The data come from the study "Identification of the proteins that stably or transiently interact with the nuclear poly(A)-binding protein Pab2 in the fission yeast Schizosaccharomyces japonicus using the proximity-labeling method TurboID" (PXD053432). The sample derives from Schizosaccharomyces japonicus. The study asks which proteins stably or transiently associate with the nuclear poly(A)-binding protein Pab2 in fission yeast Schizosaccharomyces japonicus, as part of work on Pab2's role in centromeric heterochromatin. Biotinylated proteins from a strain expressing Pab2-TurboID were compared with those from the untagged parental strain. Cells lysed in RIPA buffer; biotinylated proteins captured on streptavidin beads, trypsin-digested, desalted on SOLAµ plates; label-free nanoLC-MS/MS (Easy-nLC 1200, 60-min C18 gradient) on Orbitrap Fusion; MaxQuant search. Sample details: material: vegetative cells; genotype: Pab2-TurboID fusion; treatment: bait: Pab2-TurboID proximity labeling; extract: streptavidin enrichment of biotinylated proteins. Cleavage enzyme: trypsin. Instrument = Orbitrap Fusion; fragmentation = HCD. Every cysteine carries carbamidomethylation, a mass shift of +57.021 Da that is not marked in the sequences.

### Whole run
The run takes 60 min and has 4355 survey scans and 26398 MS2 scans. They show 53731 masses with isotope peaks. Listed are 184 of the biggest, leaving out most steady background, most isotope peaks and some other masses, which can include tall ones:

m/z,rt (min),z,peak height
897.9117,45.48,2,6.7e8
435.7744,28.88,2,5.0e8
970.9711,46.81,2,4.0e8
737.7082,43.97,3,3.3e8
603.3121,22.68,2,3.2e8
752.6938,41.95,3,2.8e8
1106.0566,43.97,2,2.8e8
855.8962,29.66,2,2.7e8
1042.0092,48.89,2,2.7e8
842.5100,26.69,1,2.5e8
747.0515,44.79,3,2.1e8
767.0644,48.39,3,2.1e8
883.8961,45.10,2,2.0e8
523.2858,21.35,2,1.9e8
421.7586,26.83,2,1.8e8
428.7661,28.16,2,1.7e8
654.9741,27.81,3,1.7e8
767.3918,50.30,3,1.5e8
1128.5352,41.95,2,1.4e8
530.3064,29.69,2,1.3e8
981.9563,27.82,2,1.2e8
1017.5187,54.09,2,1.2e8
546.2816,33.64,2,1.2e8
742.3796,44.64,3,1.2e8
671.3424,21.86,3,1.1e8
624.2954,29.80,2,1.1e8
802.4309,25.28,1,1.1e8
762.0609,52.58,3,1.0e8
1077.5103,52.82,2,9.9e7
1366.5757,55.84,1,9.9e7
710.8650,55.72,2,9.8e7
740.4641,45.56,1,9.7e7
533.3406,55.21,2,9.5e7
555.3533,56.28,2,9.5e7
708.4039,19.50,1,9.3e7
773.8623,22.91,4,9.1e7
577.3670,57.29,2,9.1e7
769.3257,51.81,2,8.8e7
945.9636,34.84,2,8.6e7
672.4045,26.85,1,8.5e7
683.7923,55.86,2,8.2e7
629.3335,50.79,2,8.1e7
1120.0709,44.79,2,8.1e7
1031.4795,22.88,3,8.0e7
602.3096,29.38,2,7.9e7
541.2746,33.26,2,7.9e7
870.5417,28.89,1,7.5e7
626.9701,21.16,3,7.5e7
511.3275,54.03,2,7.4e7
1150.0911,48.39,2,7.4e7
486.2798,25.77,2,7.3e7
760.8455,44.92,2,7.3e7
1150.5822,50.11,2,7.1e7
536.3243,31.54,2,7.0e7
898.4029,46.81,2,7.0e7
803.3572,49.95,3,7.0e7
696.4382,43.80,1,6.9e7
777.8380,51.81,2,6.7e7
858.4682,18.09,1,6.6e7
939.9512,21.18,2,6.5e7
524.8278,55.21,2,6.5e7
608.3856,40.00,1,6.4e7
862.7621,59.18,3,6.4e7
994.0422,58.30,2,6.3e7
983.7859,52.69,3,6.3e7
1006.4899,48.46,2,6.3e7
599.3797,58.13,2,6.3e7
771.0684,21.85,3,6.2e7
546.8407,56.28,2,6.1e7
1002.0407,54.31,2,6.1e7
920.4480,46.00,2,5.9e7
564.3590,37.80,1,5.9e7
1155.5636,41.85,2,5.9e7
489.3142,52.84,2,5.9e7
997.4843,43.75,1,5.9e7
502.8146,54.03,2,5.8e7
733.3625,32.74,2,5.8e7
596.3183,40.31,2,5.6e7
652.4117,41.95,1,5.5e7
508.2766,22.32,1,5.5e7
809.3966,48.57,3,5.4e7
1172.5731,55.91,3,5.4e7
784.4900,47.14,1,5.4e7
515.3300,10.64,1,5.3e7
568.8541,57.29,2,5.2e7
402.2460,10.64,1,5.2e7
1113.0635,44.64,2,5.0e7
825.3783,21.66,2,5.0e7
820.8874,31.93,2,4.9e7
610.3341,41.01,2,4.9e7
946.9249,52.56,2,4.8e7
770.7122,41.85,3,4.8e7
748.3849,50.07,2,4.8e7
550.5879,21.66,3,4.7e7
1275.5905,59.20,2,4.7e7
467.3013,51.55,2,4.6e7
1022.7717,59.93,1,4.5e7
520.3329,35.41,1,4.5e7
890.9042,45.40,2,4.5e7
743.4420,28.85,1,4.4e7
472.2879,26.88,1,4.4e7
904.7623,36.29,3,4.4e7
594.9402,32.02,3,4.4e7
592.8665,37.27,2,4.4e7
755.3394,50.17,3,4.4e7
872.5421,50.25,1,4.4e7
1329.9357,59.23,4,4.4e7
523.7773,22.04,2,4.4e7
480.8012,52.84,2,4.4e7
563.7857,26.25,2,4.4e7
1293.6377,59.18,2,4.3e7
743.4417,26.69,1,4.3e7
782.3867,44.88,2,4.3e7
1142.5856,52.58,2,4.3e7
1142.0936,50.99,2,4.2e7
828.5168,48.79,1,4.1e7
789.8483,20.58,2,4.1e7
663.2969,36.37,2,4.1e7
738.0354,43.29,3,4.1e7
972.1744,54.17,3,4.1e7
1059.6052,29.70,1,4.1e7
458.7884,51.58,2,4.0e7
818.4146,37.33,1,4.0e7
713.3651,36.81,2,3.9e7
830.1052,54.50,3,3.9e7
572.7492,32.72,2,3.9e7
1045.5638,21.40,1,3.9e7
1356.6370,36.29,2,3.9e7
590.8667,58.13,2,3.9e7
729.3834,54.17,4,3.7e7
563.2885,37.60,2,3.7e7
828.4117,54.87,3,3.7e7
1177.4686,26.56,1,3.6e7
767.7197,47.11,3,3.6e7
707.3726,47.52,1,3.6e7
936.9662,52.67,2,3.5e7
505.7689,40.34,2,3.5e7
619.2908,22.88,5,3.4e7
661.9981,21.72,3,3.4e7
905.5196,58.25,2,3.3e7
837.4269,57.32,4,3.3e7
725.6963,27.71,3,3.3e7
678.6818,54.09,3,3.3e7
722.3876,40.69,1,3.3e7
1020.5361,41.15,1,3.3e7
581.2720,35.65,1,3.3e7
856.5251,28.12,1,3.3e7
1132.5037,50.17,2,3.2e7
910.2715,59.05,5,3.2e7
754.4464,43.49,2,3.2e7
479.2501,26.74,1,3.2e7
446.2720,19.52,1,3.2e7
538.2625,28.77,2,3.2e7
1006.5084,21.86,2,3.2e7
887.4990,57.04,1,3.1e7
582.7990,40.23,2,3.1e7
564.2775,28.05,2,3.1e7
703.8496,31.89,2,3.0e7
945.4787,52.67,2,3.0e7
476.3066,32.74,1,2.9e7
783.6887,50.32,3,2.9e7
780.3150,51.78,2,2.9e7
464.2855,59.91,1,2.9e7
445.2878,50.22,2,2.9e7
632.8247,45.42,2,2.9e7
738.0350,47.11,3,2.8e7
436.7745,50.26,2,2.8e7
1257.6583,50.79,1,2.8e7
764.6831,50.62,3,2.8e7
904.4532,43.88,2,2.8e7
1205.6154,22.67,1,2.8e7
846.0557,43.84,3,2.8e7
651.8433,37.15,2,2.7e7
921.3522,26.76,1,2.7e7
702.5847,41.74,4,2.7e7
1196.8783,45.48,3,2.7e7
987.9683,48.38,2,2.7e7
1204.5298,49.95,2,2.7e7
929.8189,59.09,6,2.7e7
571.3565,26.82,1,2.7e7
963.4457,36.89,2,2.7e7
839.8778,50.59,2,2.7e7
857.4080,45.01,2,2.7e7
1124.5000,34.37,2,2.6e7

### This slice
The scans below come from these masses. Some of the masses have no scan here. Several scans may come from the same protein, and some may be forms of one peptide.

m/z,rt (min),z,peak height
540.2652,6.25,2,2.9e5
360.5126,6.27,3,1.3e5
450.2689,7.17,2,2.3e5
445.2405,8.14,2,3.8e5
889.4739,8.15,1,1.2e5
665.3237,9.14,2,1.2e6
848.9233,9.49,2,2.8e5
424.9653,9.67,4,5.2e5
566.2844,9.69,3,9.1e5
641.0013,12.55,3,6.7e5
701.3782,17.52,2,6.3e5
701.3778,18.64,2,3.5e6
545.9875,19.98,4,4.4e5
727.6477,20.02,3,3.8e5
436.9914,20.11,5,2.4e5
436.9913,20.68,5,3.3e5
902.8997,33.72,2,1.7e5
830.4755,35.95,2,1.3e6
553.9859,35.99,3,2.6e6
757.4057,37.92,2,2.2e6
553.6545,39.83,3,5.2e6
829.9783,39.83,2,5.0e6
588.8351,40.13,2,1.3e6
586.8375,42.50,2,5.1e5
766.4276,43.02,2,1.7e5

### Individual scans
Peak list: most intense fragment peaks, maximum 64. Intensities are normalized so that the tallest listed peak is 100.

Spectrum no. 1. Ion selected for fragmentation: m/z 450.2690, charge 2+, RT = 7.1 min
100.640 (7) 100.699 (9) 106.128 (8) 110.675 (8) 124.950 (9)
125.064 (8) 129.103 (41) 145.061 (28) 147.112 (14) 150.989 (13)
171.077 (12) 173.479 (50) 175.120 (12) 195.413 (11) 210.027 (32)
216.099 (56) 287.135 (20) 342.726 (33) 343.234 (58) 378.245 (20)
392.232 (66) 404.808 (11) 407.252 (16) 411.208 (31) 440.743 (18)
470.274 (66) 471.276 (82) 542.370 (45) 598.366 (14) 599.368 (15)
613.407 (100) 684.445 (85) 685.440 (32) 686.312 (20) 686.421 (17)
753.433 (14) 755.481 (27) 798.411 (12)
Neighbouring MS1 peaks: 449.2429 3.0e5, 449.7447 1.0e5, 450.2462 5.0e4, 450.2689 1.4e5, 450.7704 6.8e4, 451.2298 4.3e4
Peak identities: 147.112 (y1) | 343.234 (y3) | 542.370 (y5) | 613.407 (y6) | 684.445 (y7) | 342.726 (y7(2+)) | 755.481 (y8) | 378.245 (y8(2+)) | 145.061 (b2) | 216.099 (b3) | 287.135 (b4) | 753.433 (b9) | 129.103 (y1-H2O)
Peptide: SGAAAAKPVK
Estimated probability: 0.99

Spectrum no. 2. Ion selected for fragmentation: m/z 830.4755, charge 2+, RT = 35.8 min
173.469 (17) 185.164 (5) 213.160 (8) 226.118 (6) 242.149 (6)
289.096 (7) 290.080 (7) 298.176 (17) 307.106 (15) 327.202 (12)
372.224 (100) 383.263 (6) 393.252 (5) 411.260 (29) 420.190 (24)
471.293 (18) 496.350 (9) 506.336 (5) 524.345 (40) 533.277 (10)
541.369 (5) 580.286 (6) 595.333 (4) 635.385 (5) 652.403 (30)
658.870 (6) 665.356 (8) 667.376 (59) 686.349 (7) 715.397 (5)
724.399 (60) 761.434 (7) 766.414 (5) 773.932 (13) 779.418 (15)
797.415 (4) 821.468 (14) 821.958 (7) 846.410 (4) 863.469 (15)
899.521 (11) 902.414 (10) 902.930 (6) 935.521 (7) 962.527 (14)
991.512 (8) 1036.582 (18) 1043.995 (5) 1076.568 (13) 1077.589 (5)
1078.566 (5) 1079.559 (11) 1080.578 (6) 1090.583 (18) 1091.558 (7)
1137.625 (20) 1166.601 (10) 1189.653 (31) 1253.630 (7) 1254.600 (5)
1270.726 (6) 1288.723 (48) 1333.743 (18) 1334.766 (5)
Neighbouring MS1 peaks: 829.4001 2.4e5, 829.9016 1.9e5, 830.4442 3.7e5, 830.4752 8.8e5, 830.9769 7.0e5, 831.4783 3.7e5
Peak identities: 372.224 (y3) | 471.293 (y4) | 899.521 (y8) | 1036.582 (y9) | 1137.625 (y10) | 1333.743 (y12) | 667.376 (y12(2+)) | 724.399 (y13(2+)) | 773.932 (y14(2+)) | 213.160 (b2) | 327.202 (b3) | 761.434 (b7) | 991.512 (b9) | 1090.583 (b10) | 1189.653 (b11) | 595.333 (b11(2+)) | 1288.723 (b12) | 652.403 (y6-NH3) | 658.870 (y12-NH3(2+)) | 715.397 (y13-H2O(2+)) | 1270.726 (b12-H2O) | 185.164 (a2) | 821.468 (p-H2O(2+)) | 821.958 (p-NH3(2+)) | 226.118 (int PQ) | 298.176 (int PVT)
Peptide: IVNPVTHTEVVVPQK
Estimated probability: 0.99

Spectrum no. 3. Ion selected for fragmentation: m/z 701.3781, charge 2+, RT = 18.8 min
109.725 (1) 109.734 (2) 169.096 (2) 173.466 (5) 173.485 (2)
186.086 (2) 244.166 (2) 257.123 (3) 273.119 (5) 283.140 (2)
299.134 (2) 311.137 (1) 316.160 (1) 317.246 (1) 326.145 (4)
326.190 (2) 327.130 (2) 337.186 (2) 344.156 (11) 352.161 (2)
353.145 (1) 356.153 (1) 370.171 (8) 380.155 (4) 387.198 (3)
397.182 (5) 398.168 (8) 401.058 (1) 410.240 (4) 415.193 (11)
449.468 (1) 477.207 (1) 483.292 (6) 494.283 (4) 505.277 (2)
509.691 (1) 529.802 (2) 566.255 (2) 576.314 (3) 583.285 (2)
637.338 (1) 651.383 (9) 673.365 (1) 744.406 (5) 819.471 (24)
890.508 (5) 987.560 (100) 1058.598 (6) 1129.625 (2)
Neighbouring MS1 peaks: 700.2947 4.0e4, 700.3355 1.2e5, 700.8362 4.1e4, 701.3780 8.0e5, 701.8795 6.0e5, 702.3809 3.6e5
Peak identities: 244.166 (y2) | 483.292 (y5) | 651.383 (y7) | 819.471 (y9) | 410.240 (y9(2+)) | 890.508 (y10) | 987.560 (y11) | 494.283 (y11(2+)) | 1058.598 (y12) | 529.802 (y12(2+)) | 1129.625 (y13) | 273.119 (b3) | 344.156 (b4) | 415.193 (b5) | 583.285 (b7) | 326.145 (b4-H2O) | 327.130 (b4-NH3) | 397.182 (b5-H2O) | 398.168 (b5-NH3) | 566.255 (b7-NH3) | 316.160 (a4) | 387.198 (a5) | 169.096 (int AP) | 186.086 (int AN) | 257.123 (int ANA) | 337.186 (int APAP) | 505.277 (int PAPAPA)
Peptide: SANAAPAPAPAPAAPK
Estimated probability: 0.99

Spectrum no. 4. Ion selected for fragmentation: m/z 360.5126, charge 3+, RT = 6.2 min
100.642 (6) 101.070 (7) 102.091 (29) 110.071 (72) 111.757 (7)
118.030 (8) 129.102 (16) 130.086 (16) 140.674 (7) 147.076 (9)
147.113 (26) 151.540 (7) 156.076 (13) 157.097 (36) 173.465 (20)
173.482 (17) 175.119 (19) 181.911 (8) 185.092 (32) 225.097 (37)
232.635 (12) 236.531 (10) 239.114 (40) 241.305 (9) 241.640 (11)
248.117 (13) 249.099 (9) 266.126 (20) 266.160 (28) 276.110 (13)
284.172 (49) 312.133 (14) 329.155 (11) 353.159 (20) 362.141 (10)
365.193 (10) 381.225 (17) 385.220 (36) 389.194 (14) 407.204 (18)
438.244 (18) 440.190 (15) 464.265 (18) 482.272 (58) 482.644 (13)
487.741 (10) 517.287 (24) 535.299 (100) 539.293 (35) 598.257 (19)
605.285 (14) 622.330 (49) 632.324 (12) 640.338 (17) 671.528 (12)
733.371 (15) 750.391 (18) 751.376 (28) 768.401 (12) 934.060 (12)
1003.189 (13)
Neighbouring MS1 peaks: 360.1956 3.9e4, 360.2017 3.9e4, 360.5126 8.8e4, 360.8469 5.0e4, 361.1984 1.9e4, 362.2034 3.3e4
Peak identities: 147.113 (y1) | 284.172 (y2) | 385.220 (y3) | 482.272 (y4) | 241.640 (y4(2+)) | 539.293 (y5) | 640.338 (y6) | 768.401 (y7) | 312.133 (b3) | 440.190 (b4) | 598.257 (b6) | 129.102 (y1-H2O) | 130.086 (y1-NH3) | 266.160 (y2-H2O) | 464.265 (y4-H2O) | 232.635 (y4-H2O(2+)) | 622.330 (y6-H2O) | 750.391 (y7-H2O) | 751.376 (y7-NH3) | 487.741 (y9-H2O(2+)) | 147.076 (a2) | 225.097 (int SH) | 239.114 (int TH) | 266.126 (int HQ) | 353.159 (int SHQ) | 101.070 (imm Q) | 110.071 (imm H)
Peptide: SSHQTGPTHK
Estimated probability: 0.99

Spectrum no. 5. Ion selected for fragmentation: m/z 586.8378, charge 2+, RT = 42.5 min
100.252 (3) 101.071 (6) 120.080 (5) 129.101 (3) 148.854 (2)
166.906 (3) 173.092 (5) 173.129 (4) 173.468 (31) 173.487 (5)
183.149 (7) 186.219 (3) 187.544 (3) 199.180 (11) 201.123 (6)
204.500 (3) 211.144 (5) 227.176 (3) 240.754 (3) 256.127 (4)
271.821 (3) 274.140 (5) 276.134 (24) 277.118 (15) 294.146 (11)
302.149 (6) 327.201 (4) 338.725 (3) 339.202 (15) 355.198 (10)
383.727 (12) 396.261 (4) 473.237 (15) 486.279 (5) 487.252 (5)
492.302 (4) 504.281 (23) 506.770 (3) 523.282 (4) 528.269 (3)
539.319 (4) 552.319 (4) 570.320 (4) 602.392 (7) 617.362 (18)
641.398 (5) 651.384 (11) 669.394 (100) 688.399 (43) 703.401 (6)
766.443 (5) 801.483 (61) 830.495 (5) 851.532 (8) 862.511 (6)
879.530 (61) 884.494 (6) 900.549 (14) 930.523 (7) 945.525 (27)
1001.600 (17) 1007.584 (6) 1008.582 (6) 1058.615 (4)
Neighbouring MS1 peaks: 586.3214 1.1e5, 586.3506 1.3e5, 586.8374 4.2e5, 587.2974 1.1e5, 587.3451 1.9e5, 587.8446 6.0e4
Peak identities: 294.146 (y2) | 504.281 (y4) | 396.261 (b4) | 570.320 (b6) | 669.394 (b7) | 766.443 (b8) | 383.727 (b8(2+)) | 879.530 (b9) | 1007.584 (b10) | 276.134 (y2-H2O) | 277.118 (y2-NH3) | 487.252 (y4-NH3) | 552.319 (b6-H2O) | 651.384 (b7-H2O) | 862.511 (b9-NH3) | 641.398 (a7) | 851.532 (a9) | 256.127 (int VSS-H2O) | 274.140 (int VSS) | 339.202 (int PIQ) | 355.198 (int PAVS) | 101.071 (imm Q) | 120.080 (imm F) | 1008.582 (b10+i)
Peptide: KPAVSSVPIQF
Estimated probability: 0.99

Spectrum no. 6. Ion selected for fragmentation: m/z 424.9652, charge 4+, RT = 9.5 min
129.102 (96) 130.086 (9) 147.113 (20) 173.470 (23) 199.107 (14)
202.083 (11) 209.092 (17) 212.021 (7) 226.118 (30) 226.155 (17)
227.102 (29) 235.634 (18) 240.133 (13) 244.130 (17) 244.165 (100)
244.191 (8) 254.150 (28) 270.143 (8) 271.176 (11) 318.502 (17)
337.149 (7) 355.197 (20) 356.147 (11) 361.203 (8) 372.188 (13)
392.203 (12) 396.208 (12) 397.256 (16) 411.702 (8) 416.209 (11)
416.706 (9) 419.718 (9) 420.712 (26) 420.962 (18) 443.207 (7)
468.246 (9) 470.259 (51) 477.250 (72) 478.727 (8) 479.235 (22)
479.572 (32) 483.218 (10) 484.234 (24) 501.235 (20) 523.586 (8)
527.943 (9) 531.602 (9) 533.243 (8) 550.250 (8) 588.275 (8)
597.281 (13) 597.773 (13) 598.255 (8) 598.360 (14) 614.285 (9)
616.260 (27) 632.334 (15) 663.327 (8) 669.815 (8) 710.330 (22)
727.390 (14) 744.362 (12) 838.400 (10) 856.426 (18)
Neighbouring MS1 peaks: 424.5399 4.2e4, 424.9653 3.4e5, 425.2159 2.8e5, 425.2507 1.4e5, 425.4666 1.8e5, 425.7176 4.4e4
Peak identities: 147.113 (y1) | 244.165 (y2) | 470.259 (y4) | 235.634 (y4(2+)) | 598.360 (y5) | 727.390 (y6) | 856.426 (y7) | 477.250 (y8(2+)) | 318.502 (y8(3+)) | 361.203 (y9(3+)) | 663.327 (y11(2+)) | 527.943 (y13(3+)) | 396.208 (y13(4+)) | 244.130 (b2) | 372.188 (b3) | 501.235 (b4) | 616.260 (b5) | 744.362 (b6) | 550.250 (b9(2+)) | 614.285 (b10(2+)) | 129.102 (y1-H2O) | 130.086 (y1-NH3) | 226.155 (y2-H2O) | 355.197 (y3-H2O) | 419.718 (y7-H2O(2+)) | 468.246 (y8-H2O(2+)) | 226.118 (b2-H2O) | 227.102 (b2-NH3) | 483.218 (b4-H2O) | 598.255 (b5-H2O) | 420.712 (p-NH3(4+)) | 356.147 (int PEE) | 420.962 (p-NH3(4+)+i)
Peptide: DKQEDKPEEKPEPK
Estimated probability: 0.99

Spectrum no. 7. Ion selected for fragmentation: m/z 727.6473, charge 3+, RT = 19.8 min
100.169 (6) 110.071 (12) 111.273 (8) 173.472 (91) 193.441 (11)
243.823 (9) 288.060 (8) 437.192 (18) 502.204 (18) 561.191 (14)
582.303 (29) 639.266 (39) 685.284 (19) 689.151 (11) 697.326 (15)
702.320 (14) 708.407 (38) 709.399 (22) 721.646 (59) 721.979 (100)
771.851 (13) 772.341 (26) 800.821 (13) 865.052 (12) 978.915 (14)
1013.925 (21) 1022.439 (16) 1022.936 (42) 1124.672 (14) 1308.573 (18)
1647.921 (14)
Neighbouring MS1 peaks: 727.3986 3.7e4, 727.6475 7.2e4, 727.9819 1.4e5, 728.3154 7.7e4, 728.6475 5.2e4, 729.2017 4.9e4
Peak identities: 582.303 (y6) | 697.326 (y7) | 1308.573 (y13) | 771.851 (y15(2+)) | 978.915 (y18(2+)) | 1022.439 (y19(2+)) | 502.204 (b4) | 639.266 (b5) | 437.192 (b7(2+)) | 1013.925 (y19-NH3(2+)) | 721.646 (p-H2O(3+)) | 721.979 (p-NH3(3+)) | 110.071 (imm H)
Peptide: HSNYHPHGYGGYNN(deam)GSGPHK
Estimated probability: 0.90

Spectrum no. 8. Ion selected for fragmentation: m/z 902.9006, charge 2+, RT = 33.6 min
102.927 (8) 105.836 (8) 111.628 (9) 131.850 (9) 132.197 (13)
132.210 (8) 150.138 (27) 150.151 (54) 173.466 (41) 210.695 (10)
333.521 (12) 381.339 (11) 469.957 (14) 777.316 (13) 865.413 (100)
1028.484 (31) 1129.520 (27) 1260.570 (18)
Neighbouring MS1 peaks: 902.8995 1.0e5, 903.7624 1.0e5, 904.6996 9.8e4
Peak identities: 865.413 (y8) | 1028.484 (y9) | 1129.520 (y10) | 1260.570 (y11) | 777.316 (b8)
Peptide: GSSNAQMTYPSFGSNTR
Estimated probability: 0.90

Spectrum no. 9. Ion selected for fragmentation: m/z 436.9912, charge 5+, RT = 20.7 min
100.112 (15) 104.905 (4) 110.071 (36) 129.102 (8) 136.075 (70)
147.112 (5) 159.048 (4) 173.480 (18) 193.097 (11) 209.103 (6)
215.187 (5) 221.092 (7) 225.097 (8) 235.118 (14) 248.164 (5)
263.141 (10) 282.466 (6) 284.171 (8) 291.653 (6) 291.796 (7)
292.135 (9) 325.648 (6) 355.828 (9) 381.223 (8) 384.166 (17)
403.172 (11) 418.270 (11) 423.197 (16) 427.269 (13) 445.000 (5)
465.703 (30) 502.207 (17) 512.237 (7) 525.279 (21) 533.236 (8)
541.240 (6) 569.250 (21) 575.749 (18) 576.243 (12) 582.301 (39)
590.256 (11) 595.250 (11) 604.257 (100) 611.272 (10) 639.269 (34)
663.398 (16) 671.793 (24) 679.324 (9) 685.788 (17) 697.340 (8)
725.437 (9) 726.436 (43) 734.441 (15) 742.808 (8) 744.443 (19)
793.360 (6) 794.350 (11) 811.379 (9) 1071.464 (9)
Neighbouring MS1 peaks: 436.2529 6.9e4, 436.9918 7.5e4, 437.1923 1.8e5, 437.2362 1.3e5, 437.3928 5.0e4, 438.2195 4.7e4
Same neutral mass as scan 7, in a different charge state. Shared peaks include that scan's b4, b5, y6 and y7.
Peak identities: 147.112 (y1) | 284.171 (y2) | 381.223 (y3) | 525.279 (y5) | 263.141 (y5(2+)) | 582.301 (y6) | 291.653 (y6(2+)) | 697.340 (y7) | 811.379 (y8) | 225.097 (b2) | 502.207 (b4) | 639.269 (b5) | 291.796 (b7(3+)) | 465.703 (b8(2+)) | 575.749 (b10(2+)) | 384.166 (b10(3+)) | 604.257 (b11(2+)) | 403.172 (b11(3+)) | 685.788 (b12(2+)) | 742.808 (b13(2+)) | 129.102 (y1-H2O) | 679.324 (y7-H2O) | 793.360 (y8-H2O) | 794.350 (y8-NH3) | 1071.464 (y11-NH3) | 595.250 (b11-H2O(2+)) | 611.272 (a5) | 193.097 (int GY-CO) | 221.092 (int GY) | 235.118 (int HP) | 569.250 (int PHGYGG) | 110.071 (imm H) | 136.075 (imm Y)
Peptide: HSNYHPHGYGGYNN(deam)GSGPHK
Estimated probability: 0.90

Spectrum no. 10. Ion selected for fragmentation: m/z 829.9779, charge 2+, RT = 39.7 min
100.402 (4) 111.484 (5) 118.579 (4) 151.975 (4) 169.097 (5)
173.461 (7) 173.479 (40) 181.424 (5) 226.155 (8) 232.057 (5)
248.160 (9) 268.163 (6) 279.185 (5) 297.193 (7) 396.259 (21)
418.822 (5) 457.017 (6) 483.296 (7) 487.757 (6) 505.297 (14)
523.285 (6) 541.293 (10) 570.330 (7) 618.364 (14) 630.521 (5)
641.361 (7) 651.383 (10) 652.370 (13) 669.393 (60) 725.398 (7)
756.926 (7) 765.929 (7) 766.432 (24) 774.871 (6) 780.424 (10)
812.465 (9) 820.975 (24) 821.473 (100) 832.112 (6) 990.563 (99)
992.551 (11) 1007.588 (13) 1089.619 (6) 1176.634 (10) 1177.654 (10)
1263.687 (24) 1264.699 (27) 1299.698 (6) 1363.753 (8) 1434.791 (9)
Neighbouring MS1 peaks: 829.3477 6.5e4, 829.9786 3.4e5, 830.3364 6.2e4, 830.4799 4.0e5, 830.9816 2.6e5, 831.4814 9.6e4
Relative to scan 5, the neutral mass is about 486.28 Da heavier. Shared peaks include scan 5's b4, b6, b7 and b10. Moved by the same mass: that scan's y2 to 780.424 (y7 here), y4 to 990.563 (y9 here).
Peak identities: 248.160 (y2) | 505.297 (y5) | 652.370 (y6) | 780.424 (y7) | 990.563 (y9) | 1089.619 (y10) | 1263.687 (y12) | 765.929 (y15(2+)) | 226.155 (b2) | 297.193 (b3) | 396.259 (b4) | 483.296 (b5) | 570.330 (b6) | 669.393 (b7) | 1007.588 (b10) | 756.926 (b15(2+)) | 279.185 (b3-H2O) | 651.383 (b7-H2O) | 820.975 (p-H2O(2+)) | 821.473 (p-NH3(2+)) | 169.097 (int PA) | 268.163 (int PAV) | 1264.699 (y12+i)
Peptide: KPAVSSVPIQFGSITK
Estimated probability: 0.99

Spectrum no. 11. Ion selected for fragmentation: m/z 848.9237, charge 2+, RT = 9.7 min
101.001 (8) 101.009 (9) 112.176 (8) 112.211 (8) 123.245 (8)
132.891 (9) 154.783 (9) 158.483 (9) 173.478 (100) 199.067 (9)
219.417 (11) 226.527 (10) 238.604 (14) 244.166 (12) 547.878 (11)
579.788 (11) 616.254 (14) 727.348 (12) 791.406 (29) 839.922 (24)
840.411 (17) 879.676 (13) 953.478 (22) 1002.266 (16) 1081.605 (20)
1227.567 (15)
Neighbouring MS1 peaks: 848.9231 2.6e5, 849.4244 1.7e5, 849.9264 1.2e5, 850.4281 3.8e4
Peak identities: 244.166 (y2) | 953.478 (y8) | 1081.605 (y9) | 791.406 (y13(2+)) | 616.254 (b5) | 1227.567 (b10) | 727.348 (b12(2+)) | 839.922 (p-H2O(2+)) | 840.411 (p-NH3(2+))
Peptide: DKQEDKPEEKPEPK
Estimated probability: 0.90

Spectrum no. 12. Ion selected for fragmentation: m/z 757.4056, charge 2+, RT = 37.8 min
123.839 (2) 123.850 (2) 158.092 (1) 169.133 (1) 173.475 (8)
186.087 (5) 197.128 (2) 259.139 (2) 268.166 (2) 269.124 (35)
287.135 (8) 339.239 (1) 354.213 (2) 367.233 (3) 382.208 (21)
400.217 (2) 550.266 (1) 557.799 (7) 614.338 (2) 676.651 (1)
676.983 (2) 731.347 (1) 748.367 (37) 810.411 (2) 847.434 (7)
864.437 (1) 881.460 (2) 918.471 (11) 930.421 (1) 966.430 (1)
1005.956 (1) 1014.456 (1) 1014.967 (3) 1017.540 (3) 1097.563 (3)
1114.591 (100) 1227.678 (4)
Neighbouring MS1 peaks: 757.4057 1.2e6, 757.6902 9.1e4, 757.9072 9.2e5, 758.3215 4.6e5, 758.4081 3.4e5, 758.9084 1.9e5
Peak identities: 550.266 (y5) | 748.367 (y7) | 847.434 (y8) | 918.471 (y9) | 1017.540 (y10) | 1114.591 (y11) | 557.799 (y11(2+)) | 1227.678 (y12) | 614.338 (y12(2+)) | 186.087 (b2) | 287.135 (b3) | 400.217 (b4) | 1097.563 (y11-NH3) | 269.124 (b3-H2O) | 382.208 (b4-H2O) | 158.092 (a2) | 259.139 (a3) | 169.133 (int PV-CO) | 197.128 (int PV) | 268.166 (int PVA) | 367.233 (int PVAV)
Peptide: NATIPVAVPTNMASK
Estimated probability: 0.99

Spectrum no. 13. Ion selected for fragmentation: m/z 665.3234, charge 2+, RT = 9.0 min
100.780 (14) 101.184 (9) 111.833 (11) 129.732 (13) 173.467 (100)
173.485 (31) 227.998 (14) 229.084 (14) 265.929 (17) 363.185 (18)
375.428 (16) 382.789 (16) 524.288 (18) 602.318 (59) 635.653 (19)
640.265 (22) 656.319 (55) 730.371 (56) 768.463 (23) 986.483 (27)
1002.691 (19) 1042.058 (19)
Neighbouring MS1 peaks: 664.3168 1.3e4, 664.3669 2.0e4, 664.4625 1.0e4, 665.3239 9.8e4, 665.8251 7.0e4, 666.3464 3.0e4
Peak identities: 363.185 (y3) | 602.318 (y6) | 730.371 (y8) | 986.483 (y10) | 640.265 (b6-NH3) | 656.319 (p-H2O(2+))
Peptide: QSQQQGAPAASEK
Estimated probability: 0.90

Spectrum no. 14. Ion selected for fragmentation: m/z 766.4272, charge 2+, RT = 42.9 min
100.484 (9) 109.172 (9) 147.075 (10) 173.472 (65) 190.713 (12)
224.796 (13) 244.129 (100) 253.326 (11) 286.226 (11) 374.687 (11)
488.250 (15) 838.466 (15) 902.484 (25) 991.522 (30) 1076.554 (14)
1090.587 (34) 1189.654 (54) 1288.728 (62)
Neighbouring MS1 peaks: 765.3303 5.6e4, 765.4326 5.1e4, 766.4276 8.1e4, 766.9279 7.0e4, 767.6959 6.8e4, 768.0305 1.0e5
Against scan 2, the neutral mass is about 128.10 Da lighter. The peaks in common include scan 2's b9, b10, b11 and b12. Shifted by that mass: that scan's y3 to 244.129 (y2 here).
Peak identities: 147.075 (y1) | 244.129 (y2) | 991.522 (b9) | 1090.587 (b10) | 1189.654 (b11) | 1288.728 (b12)
Peptide: IVNPVTHTEVVVPQ
Estimated probability: 0.90

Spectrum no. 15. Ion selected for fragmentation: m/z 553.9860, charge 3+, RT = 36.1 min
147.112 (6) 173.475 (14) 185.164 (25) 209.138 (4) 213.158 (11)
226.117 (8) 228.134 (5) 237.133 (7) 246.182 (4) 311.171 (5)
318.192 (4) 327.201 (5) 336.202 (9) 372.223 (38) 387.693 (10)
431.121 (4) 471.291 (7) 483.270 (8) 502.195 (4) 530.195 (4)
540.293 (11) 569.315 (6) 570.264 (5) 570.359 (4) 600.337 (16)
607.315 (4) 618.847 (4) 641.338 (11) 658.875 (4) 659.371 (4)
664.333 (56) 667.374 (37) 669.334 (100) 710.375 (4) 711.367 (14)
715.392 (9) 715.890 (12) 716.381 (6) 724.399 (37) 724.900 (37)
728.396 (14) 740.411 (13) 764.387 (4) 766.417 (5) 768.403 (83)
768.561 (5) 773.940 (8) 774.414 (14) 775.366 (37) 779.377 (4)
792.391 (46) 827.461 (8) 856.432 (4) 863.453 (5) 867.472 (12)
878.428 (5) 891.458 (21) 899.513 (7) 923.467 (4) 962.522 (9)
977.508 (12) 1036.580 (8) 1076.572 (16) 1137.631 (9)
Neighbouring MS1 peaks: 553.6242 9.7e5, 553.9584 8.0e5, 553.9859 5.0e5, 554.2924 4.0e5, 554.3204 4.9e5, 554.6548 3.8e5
Same neutral mass as scan 2, in a different charge state and at about the same time. The peaks in common include that scan's y3, y4, y8, y9, y10, y12(2+), y13(2+) and y14(2+).
Peak identities: 147.112 (y1) | 372.223 (y3) | 471.291 (y4) | 570.359 (y5) | 899.513 (y8) | 1036.580 (y9) | 1137.631 (y10) | 569.315 (y10(2+)) | 618.847 (y11(2+)) | 667.374 (y12(2+)) | 724.399 (y13(2+)) | 773.940 (y14(2+)) | 213.158 (b2) | 327.201 (b3) | 715.392 (y13-H2O(2+)) | 715.890 (y13-NH3(2+)) | 185.164 (a2) | 311.171 (int VNP) | 724.900 (y13(2+)+i)
Peptide: IVNPVTHTEVVVPQK
Estimated probability: 0.99
Likely also present: HVVFGEVVQGM(ox)DVVK (3+), giving 237.133 (b2) | 246.182 (y2) | 336.202 (b3) | 483.270 (b4) | 540.293 (b5) | 664.333 (y6) | 669.334 (b6) | 768.403 (b7) | 792.391 (y7) | 867.472 (b8) | 891.458 (y8)

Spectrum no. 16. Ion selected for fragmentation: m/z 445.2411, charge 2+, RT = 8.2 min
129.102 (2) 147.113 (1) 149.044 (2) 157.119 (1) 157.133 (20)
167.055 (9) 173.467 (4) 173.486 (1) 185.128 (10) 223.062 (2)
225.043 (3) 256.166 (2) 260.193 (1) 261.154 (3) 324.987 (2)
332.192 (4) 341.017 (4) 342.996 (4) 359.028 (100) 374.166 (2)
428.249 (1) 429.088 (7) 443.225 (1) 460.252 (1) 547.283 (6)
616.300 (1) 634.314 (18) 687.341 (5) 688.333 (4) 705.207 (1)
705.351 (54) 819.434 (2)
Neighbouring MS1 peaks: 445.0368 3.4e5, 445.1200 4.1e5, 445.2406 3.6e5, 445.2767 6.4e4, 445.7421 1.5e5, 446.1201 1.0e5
Peak identities: 147.113 (y1) | 261.154 (y2) | 332.192 (y3) | 460.252 (y4) | 547.283 (y5) | 634.314 (y6) | 705.351 (y7) | 185.128 (b2) | 256.166 (b3) | 129.102 (y1-H2O) | 443.225 (y4-NH3) | 616.300 (y6-H2O) | 687.341 (y7-H2O) | 688.333 (y7-NH3) | 157.133 (a2) | 374.166 (int ASSQ)
Peptide: ALASSQANK
Estimated probability: 0.99

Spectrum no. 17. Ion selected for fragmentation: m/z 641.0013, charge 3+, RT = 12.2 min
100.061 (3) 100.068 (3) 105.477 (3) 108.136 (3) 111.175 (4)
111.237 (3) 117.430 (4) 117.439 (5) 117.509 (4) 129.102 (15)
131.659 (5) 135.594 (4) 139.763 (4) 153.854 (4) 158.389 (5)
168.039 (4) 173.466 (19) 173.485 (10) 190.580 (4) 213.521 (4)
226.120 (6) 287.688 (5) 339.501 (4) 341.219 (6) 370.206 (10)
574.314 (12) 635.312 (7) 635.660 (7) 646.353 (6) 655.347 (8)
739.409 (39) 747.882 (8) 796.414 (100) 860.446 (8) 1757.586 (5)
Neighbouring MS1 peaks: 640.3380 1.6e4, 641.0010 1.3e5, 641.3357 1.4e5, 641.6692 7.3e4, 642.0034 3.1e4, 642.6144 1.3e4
Peak identities: 739.409 (y7) | 370.206 (y7(2+)) | 747.882 (y14(2+)) | 796.414 (y15(2+)) | 860.446 (y16(2+)) | 646.353 (y12-NH3(2+)) | 635.312 (p-NH3(3+))
Peptide: SNKPADQQNAKPEAAPVR
Estimated probability: 0.60

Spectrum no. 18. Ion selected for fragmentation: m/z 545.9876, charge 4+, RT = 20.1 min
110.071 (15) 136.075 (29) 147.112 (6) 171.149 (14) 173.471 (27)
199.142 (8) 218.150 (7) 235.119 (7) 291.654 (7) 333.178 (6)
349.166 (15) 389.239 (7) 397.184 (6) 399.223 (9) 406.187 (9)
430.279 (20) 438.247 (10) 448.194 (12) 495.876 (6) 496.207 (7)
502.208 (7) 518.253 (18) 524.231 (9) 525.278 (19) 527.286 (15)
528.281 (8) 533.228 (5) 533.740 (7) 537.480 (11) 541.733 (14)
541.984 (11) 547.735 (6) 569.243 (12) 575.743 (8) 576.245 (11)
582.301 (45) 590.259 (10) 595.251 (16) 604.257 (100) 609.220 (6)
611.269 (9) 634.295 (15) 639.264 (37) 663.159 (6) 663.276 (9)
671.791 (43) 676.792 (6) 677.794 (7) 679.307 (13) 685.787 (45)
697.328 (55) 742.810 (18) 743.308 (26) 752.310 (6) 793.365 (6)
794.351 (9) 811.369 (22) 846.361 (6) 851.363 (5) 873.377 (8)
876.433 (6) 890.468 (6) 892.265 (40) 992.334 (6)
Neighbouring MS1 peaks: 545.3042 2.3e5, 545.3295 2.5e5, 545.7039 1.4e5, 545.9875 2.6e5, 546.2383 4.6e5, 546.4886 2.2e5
The same neutral mass as scan 7, at another charge and at about the same time. Shared peaks include that scan's b4, b5, y6 and y7.
Peak identities: 147.112 (y1) | 438.247 (y4) | 525.278 (y5) | 582.301 (y6) | 291.654 (y6(2+)) | 697.328 (y7) | 349.166 (y7(2+)) | 811.369 (y8) | 406.187 (y8(2+)) | 502.208 (b4) | 639.264 (b5) | 873.377 (b7) | 575.743 (b10(2+)) | 604.257 (b11(2+)) | 685.787 (b12(2+)) | 742.810 (b13(2+)) | 793.365 (y8-H2O) | 794.351 (y8-NH3) | 397.184 (y8-H2O(2+)) | 595.251 (b11-H2O(2+)) | 611.269 (a5) | 541.733 (p-NH3(4+)) | 235.119 (int HP) | 110.071 (imm H) | 136.075 (imm Y) | 541.984 (p-NH3(4+)+i) | 576.245 (b10(2+)+i) | 743.308 (b13(2+)+i)
Peptide: HSNYHPHGYGGYNN(deam)GSGPHK
Estimated probability: 0.90

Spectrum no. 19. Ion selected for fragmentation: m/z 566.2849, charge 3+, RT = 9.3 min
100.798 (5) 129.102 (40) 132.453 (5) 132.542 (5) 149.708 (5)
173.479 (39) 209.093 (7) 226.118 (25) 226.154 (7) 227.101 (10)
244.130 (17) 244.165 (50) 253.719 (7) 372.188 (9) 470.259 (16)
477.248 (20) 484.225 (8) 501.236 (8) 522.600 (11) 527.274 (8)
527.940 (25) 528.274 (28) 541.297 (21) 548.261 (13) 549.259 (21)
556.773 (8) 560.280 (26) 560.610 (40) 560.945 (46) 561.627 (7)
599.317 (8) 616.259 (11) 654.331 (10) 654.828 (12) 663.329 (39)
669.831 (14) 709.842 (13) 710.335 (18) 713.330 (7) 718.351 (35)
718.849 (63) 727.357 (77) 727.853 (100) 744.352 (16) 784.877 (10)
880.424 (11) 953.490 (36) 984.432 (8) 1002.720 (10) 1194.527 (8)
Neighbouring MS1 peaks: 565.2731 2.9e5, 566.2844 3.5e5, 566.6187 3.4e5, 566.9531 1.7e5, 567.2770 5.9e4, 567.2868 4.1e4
The same neutral mass as scan 11, in a different charge state and at about the same time. Shared peaks include scan 11's b5, b12(2+), y2 and y8.
Peak identities: 244.165 (y2) | 470.259 (y4) | 953.490 (y8) | 477.248 (y8(2+)) | 541.297 (y9(2+)) | 663.329 (y11(2+)) | 527.940 (y13(3+)) | 244.130 (b2) | 372.188 (b3) | 501.236 (b4) | 616.259 (b5) | 744.352 (b6) | 727.357 (b12(2+)) | 129.102 (y1-H2O) | 226.154 (y2-H2O) | 654.331 (y11-H2O(2+)) | 654.828 (y11-NH3(2+)) | 718.849 (y12-NH3(2+)) | 226.118 (b2-H2O) | 227.101 (b2-NH3) | 718.351 (b12-H2O(2+)) | 560.280 (p-H2O(3+)) | 560.610 (p-NH3(3+)) | 710.335 (int PEEKPE) | 528.274 (y13(3+)+i) | 560.945 (p-NH3(3+)+i) | 727.853 (b12(2+)+i)
Peptide: DKQEDKPEEKPEPK
Estimated probability: 0.99

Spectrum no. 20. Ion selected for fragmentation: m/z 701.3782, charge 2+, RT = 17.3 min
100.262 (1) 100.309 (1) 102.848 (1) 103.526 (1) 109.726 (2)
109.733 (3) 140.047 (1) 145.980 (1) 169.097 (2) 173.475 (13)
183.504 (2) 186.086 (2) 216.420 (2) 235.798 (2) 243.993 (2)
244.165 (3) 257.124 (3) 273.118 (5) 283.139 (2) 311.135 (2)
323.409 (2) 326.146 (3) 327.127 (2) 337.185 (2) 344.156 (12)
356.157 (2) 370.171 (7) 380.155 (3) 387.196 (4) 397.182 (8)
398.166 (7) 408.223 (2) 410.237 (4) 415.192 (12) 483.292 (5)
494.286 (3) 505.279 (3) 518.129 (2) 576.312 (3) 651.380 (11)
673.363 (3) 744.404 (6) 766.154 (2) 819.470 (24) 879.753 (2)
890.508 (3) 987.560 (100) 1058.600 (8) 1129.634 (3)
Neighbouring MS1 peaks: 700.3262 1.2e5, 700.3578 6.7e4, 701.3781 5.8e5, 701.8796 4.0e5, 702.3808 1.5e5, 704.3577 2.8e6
The same precursor as scan 3, but 2 min earlier. The peaks in common include scan 3's y7, y9, y9(2+), y10, y11, y11(2+), y12 and y13.
Peak identities: 244.165 (y2) | 483.292 (y5) | 651.380 (y7) | 819.470 (y9) | 410.237 (y9(2+)) | 890.508 (y10) | 987.560 (y11) | 494.286 (y11(2+)) | 1058.600 (y12) | 1129.634 (y13) | 273.118 (b3) | 344.156 (b4) | 415.192 (b5) | 326.146 (b4-H2O) | 327.127 (b4-NH3) | 397.182 (b5-H2O) | 398.166 (b5-NH3) | 387.196 (a5) | 169.097 (int AP) | 186.086 (int AN) | 257.124 (int ANA) | 337.185 (int APAP) | 408.223 (int PAPAA) | 505.279 (int PAPAPA)
Peptide: SANAAPAPAPAPAAPK
Estimated probability: 0.99

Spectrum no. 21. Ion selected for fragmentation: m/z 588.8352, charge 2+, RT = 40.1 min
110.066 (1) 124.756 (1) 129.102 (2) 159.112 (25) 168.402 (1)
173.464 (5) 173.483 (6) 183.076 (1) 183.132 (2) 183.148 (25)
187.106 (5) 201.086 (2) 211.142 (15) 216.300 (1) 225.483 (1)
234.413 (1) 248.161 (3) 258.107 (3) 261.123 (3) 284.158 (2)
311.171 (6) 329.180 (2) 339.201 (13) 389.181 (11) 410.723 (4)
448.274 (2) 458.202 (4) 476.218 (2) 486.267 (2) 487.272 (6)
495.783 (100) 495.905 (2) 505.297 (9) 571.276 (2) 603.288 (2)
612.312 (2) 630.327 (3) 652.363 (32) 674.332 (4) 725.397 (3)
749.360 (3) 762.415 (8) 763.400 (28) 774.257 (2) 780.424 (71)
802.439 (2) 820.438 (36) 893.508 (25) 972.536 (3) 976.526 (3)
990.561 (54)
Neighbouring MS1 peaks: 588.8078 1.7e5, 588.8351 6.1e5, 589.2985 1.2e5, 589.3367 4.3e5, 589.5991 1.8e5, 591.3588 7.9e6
Compared with scan 10, this peptide measures about 482.29 Da lighter. Recurring here: scan 10's y2, y5, y6, y7 and y9. Moved by the same mass: scan 10's b7 to 187.106 (b2 here).
Peak identities: 248.161 (y2) | 448.274 (y4) | 505.297 (y5) | 652.363 (y6) | 780.424 (y7) | 893.508 (y8) | 990.561 (y9) | 495.783 (y9(2+)) | 187.106 (b2) | 284.158 (b3) | 129.102 (y1-H2O) | 762.415 (y7-H2O) | 763.400 (y7-NH3) | 972.536 (y9-H2O) | 487.272 (y9-NH3(2+)) | 159.112 (a2) | 183.148 (int PI-CO) | 211.142 (int PI) | 339.201 (int PIQ) | 486.267 (int PIQF) | 630.327 (int PIQFGS)
Peptide: SVPIQFGSITK
Estimated probability: 0.99

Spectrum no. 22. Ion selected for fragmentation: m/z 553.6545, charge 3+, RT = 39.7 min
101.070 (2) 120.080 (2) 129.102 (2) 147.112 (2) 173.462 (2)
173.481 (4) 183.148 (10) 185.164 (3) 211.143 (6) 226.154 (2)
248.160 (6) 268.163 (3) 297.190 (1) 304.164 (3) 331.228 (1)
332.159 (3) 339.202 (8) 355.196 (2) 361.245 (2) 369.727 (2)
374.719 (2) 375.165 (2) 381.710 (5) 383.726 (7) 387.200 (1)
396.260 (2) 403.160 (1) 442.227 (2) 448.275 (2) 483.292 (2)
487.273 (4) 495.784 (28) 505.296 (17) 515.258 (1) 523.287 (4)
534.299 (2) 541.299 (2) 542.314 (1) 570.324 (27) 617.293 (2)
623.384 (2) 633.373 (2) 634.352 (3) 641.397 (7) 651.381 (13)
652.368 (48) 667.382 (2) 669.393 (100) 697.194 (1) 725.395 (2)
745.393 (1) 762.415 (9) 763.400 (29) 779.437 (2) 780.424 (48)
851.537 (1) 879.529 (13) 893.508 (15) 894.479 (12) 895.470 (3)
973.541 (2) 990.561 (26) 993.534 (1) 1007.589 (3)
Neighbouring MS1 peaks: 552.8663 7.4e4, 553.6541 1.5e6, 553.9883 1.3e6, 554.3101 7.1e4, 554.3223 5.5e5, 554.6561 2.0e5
The same neutral mass as scan 10, at another charge and at about the same time. The peaks in common include that scan's b6, b7, b10, y2, y5, y6, y7 and y9.
Peak identities: 147.112 (y1) | 248.160 (y2) | 361.245 (y3) | 448.275 (y4) | 505.296 (y5) | 652.368 (y6) | 780.424 (y7) | 893.508 (y8) | 990.561 (y9) | 495.784 (y9(2+)) | 226.154 (b2) | 297.190 (b3) | 396.260 (b4) | 483.292 (b5) | 570.324 (b6) | 669.393 (b7) | 383.726 (b8(2+)) | 879.529 (b9) | 1007.589 (b10) | 129.102 (y1-H2O) | 634.352 (y6-H2O) | 762.415 (y7-H2O) | 763.400 (y7-NH3) | 381.710 (y7-H2O(2+)) | 973.541 (y9-NH3) | 487.273 (y9-NH3(2+)) | 651.381 (b7-H2O) | 374.719 (b8-H2O(2+)) | 641.397 (a7) | 851.537 (a9) | 183.148 (int PI-CO) | 211.143 (int PI) | 268.163 (int PAV) | 339.202 (int PIQ) | 355.196 (int PAVS) | 442.227 (int PAVSS) | 541.299 (int PAVSSV) | 101.070 (imm Q) | 120.080 (imm F)
Peptide: KPAVSSVPIQFGSITK
Estimated probability: 0.99

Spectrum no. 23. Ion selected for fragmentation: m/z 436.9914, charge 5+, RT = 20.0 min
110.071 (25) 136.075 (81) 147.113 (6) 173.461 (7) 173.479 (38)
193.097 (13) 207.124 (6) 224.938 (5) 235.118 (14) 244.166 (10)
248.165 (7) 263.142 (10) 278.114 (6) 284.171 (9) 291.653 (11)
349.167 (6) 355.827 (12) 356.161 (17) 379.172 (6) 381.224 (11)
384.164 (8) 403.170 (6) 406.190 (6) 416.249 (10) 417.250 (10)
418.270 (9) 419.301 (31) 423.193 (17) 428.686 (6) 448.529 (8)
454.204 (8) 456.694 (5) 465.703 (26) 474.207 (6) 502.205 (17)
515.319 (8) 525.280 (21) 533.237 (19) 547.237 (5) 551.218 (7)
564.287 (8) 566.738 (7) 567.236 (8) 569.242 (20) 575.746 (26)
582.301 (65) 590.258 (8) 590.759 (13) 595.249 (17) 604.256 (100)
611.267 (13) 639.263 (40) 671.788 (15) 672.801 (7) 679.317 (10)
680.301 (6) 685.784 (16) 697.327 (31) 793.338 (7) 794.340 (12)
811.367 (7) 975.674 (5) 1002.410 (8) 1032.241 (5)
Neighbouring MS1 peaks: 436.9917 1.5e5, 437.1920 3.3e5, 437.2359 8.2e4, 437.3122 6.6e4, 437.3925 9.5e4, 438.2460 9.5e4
The same neutral mass as scan 7, at another charge and at about the same time. The peaks in common include scan 7's b4, b5, y6 and y7.
Peak identities: 147.113 (y1) | 284.171 (y2) | 381.224 (y3) | 525.280 (y5) | 263.142 (y5(2+)) | 582.301 (y6) | 291.653 (y6(2+)) | 697.327 (y7) | 349.167 (y7(2+)) | 811.367 (y8) | 406.190 (y8(2+)) | 502.205 (b4) | 639.263 (b5) | 465.703 (b8(2+)) | 547.237 (b9(2+)) | 575.746 (b10(2+)) | 384.164 (b10(3+)) | 604.256 (b11(2+)) | 403.170 (b11(3+)) | 685.784 (b12(2+)) | 564.287 (y6-H2O) | 679.317 (y7-H2O) | 680.301 (y7-NH3) | 794.340 (y8-NH3) | 456.694 (b8-H2O(2+)) | 566.738 (b10-H2O(2+)) | 567.236 (b10-NH3(2+)) | 595.249 (b11-H2O(2+)) | 474.207 (a4) | 611.267 (a5) | 207.124 (int HP-CO) | 235.118 (int HP) | 278.114 (int NY) | 379.172 (int SGPH) | 569.242 (int PHGYGG) | 110.071 (imm H) | 136.075 (imm Y)
Peptide: HSNYHPHGYGGYNN(deam)GSGPHK
Estimated probability: 0.90

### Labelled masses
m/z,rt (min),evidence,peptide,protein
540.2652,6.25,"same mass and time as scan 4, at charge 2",SSHQTGPTHK,tif471
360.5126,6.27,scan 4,SSHQTGPTHK,tif471
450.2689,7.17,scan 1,SGAAAAKPVK,tif471
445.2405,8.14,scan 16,ALASSQANK,tif471
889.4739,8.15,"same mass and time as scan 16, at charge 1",ALASSQANK,tif471
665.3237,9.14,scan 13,QSQQQGAPAASEK,tif471
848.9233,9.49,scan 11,DKQEDKPEEKPEPK,tif471
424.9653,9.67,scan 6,DKQEDKPEEKPEPK,tif471
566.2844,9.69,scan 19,DKQEDKPEEKPEPK,tif471
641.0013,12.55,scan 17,SNKPADQQNAKPEAAPVR (uncertain),"tif471, if the peptide is right"
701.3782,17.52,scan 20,SANAAPAPAPAPAAPK,tif471
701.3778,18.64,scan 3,SANAAPAPAPAPAAPK,tif471
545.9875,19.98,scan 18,HSNYHPHGYGGYNN(deam)GSGPHK,tif471
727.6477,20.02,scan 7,HSNYHPHGYGGYNN(deam)GSGPHK,tif471
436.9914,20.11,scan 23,HSNYHPHGYGGYNN(deam)GSGPHK,tif471
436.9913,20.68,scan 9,HSNYHPHGYGGYNN(deam)GSGPHK,tif471
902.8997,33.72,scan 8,GSSNAQMTYPSFGSNTR,tif471
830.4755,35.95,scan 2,IVNPVTHTEVVVPQK,tif471
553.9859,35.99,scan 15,IVNPVTHTEVVVPQK,tif471
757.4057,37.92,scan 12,NATIPVAVPTNMASK,tif471
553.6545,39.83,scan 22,KPAVSSVPIQFGSITK,tif471
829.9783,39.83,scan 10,KPAVSSVPIQFGSITK,tif471
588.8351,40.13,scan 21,SVPIQFGSITK,tif471
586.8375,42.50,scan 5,KPAVSSVPIQF,tif471
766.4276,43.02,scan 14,IVNPVTHTEVVVPQ,tif471

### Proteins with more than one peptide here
- Scans 1, 2, 3, 4, 5, 6, 7, 8, 9, 10, 11, 12, 13, 14, 15, 16, 18, 19, 20, 21, 22 and 23: 14 peptides of Translation initiation factor eIF4G (tif471, B6JZC5). These scans cover residues 17-25, 35-44, 70-82, 84-93, 99-159, 238-257, 268-284 and 400-414 of its 1299 residues. Scan 17 may belong here too.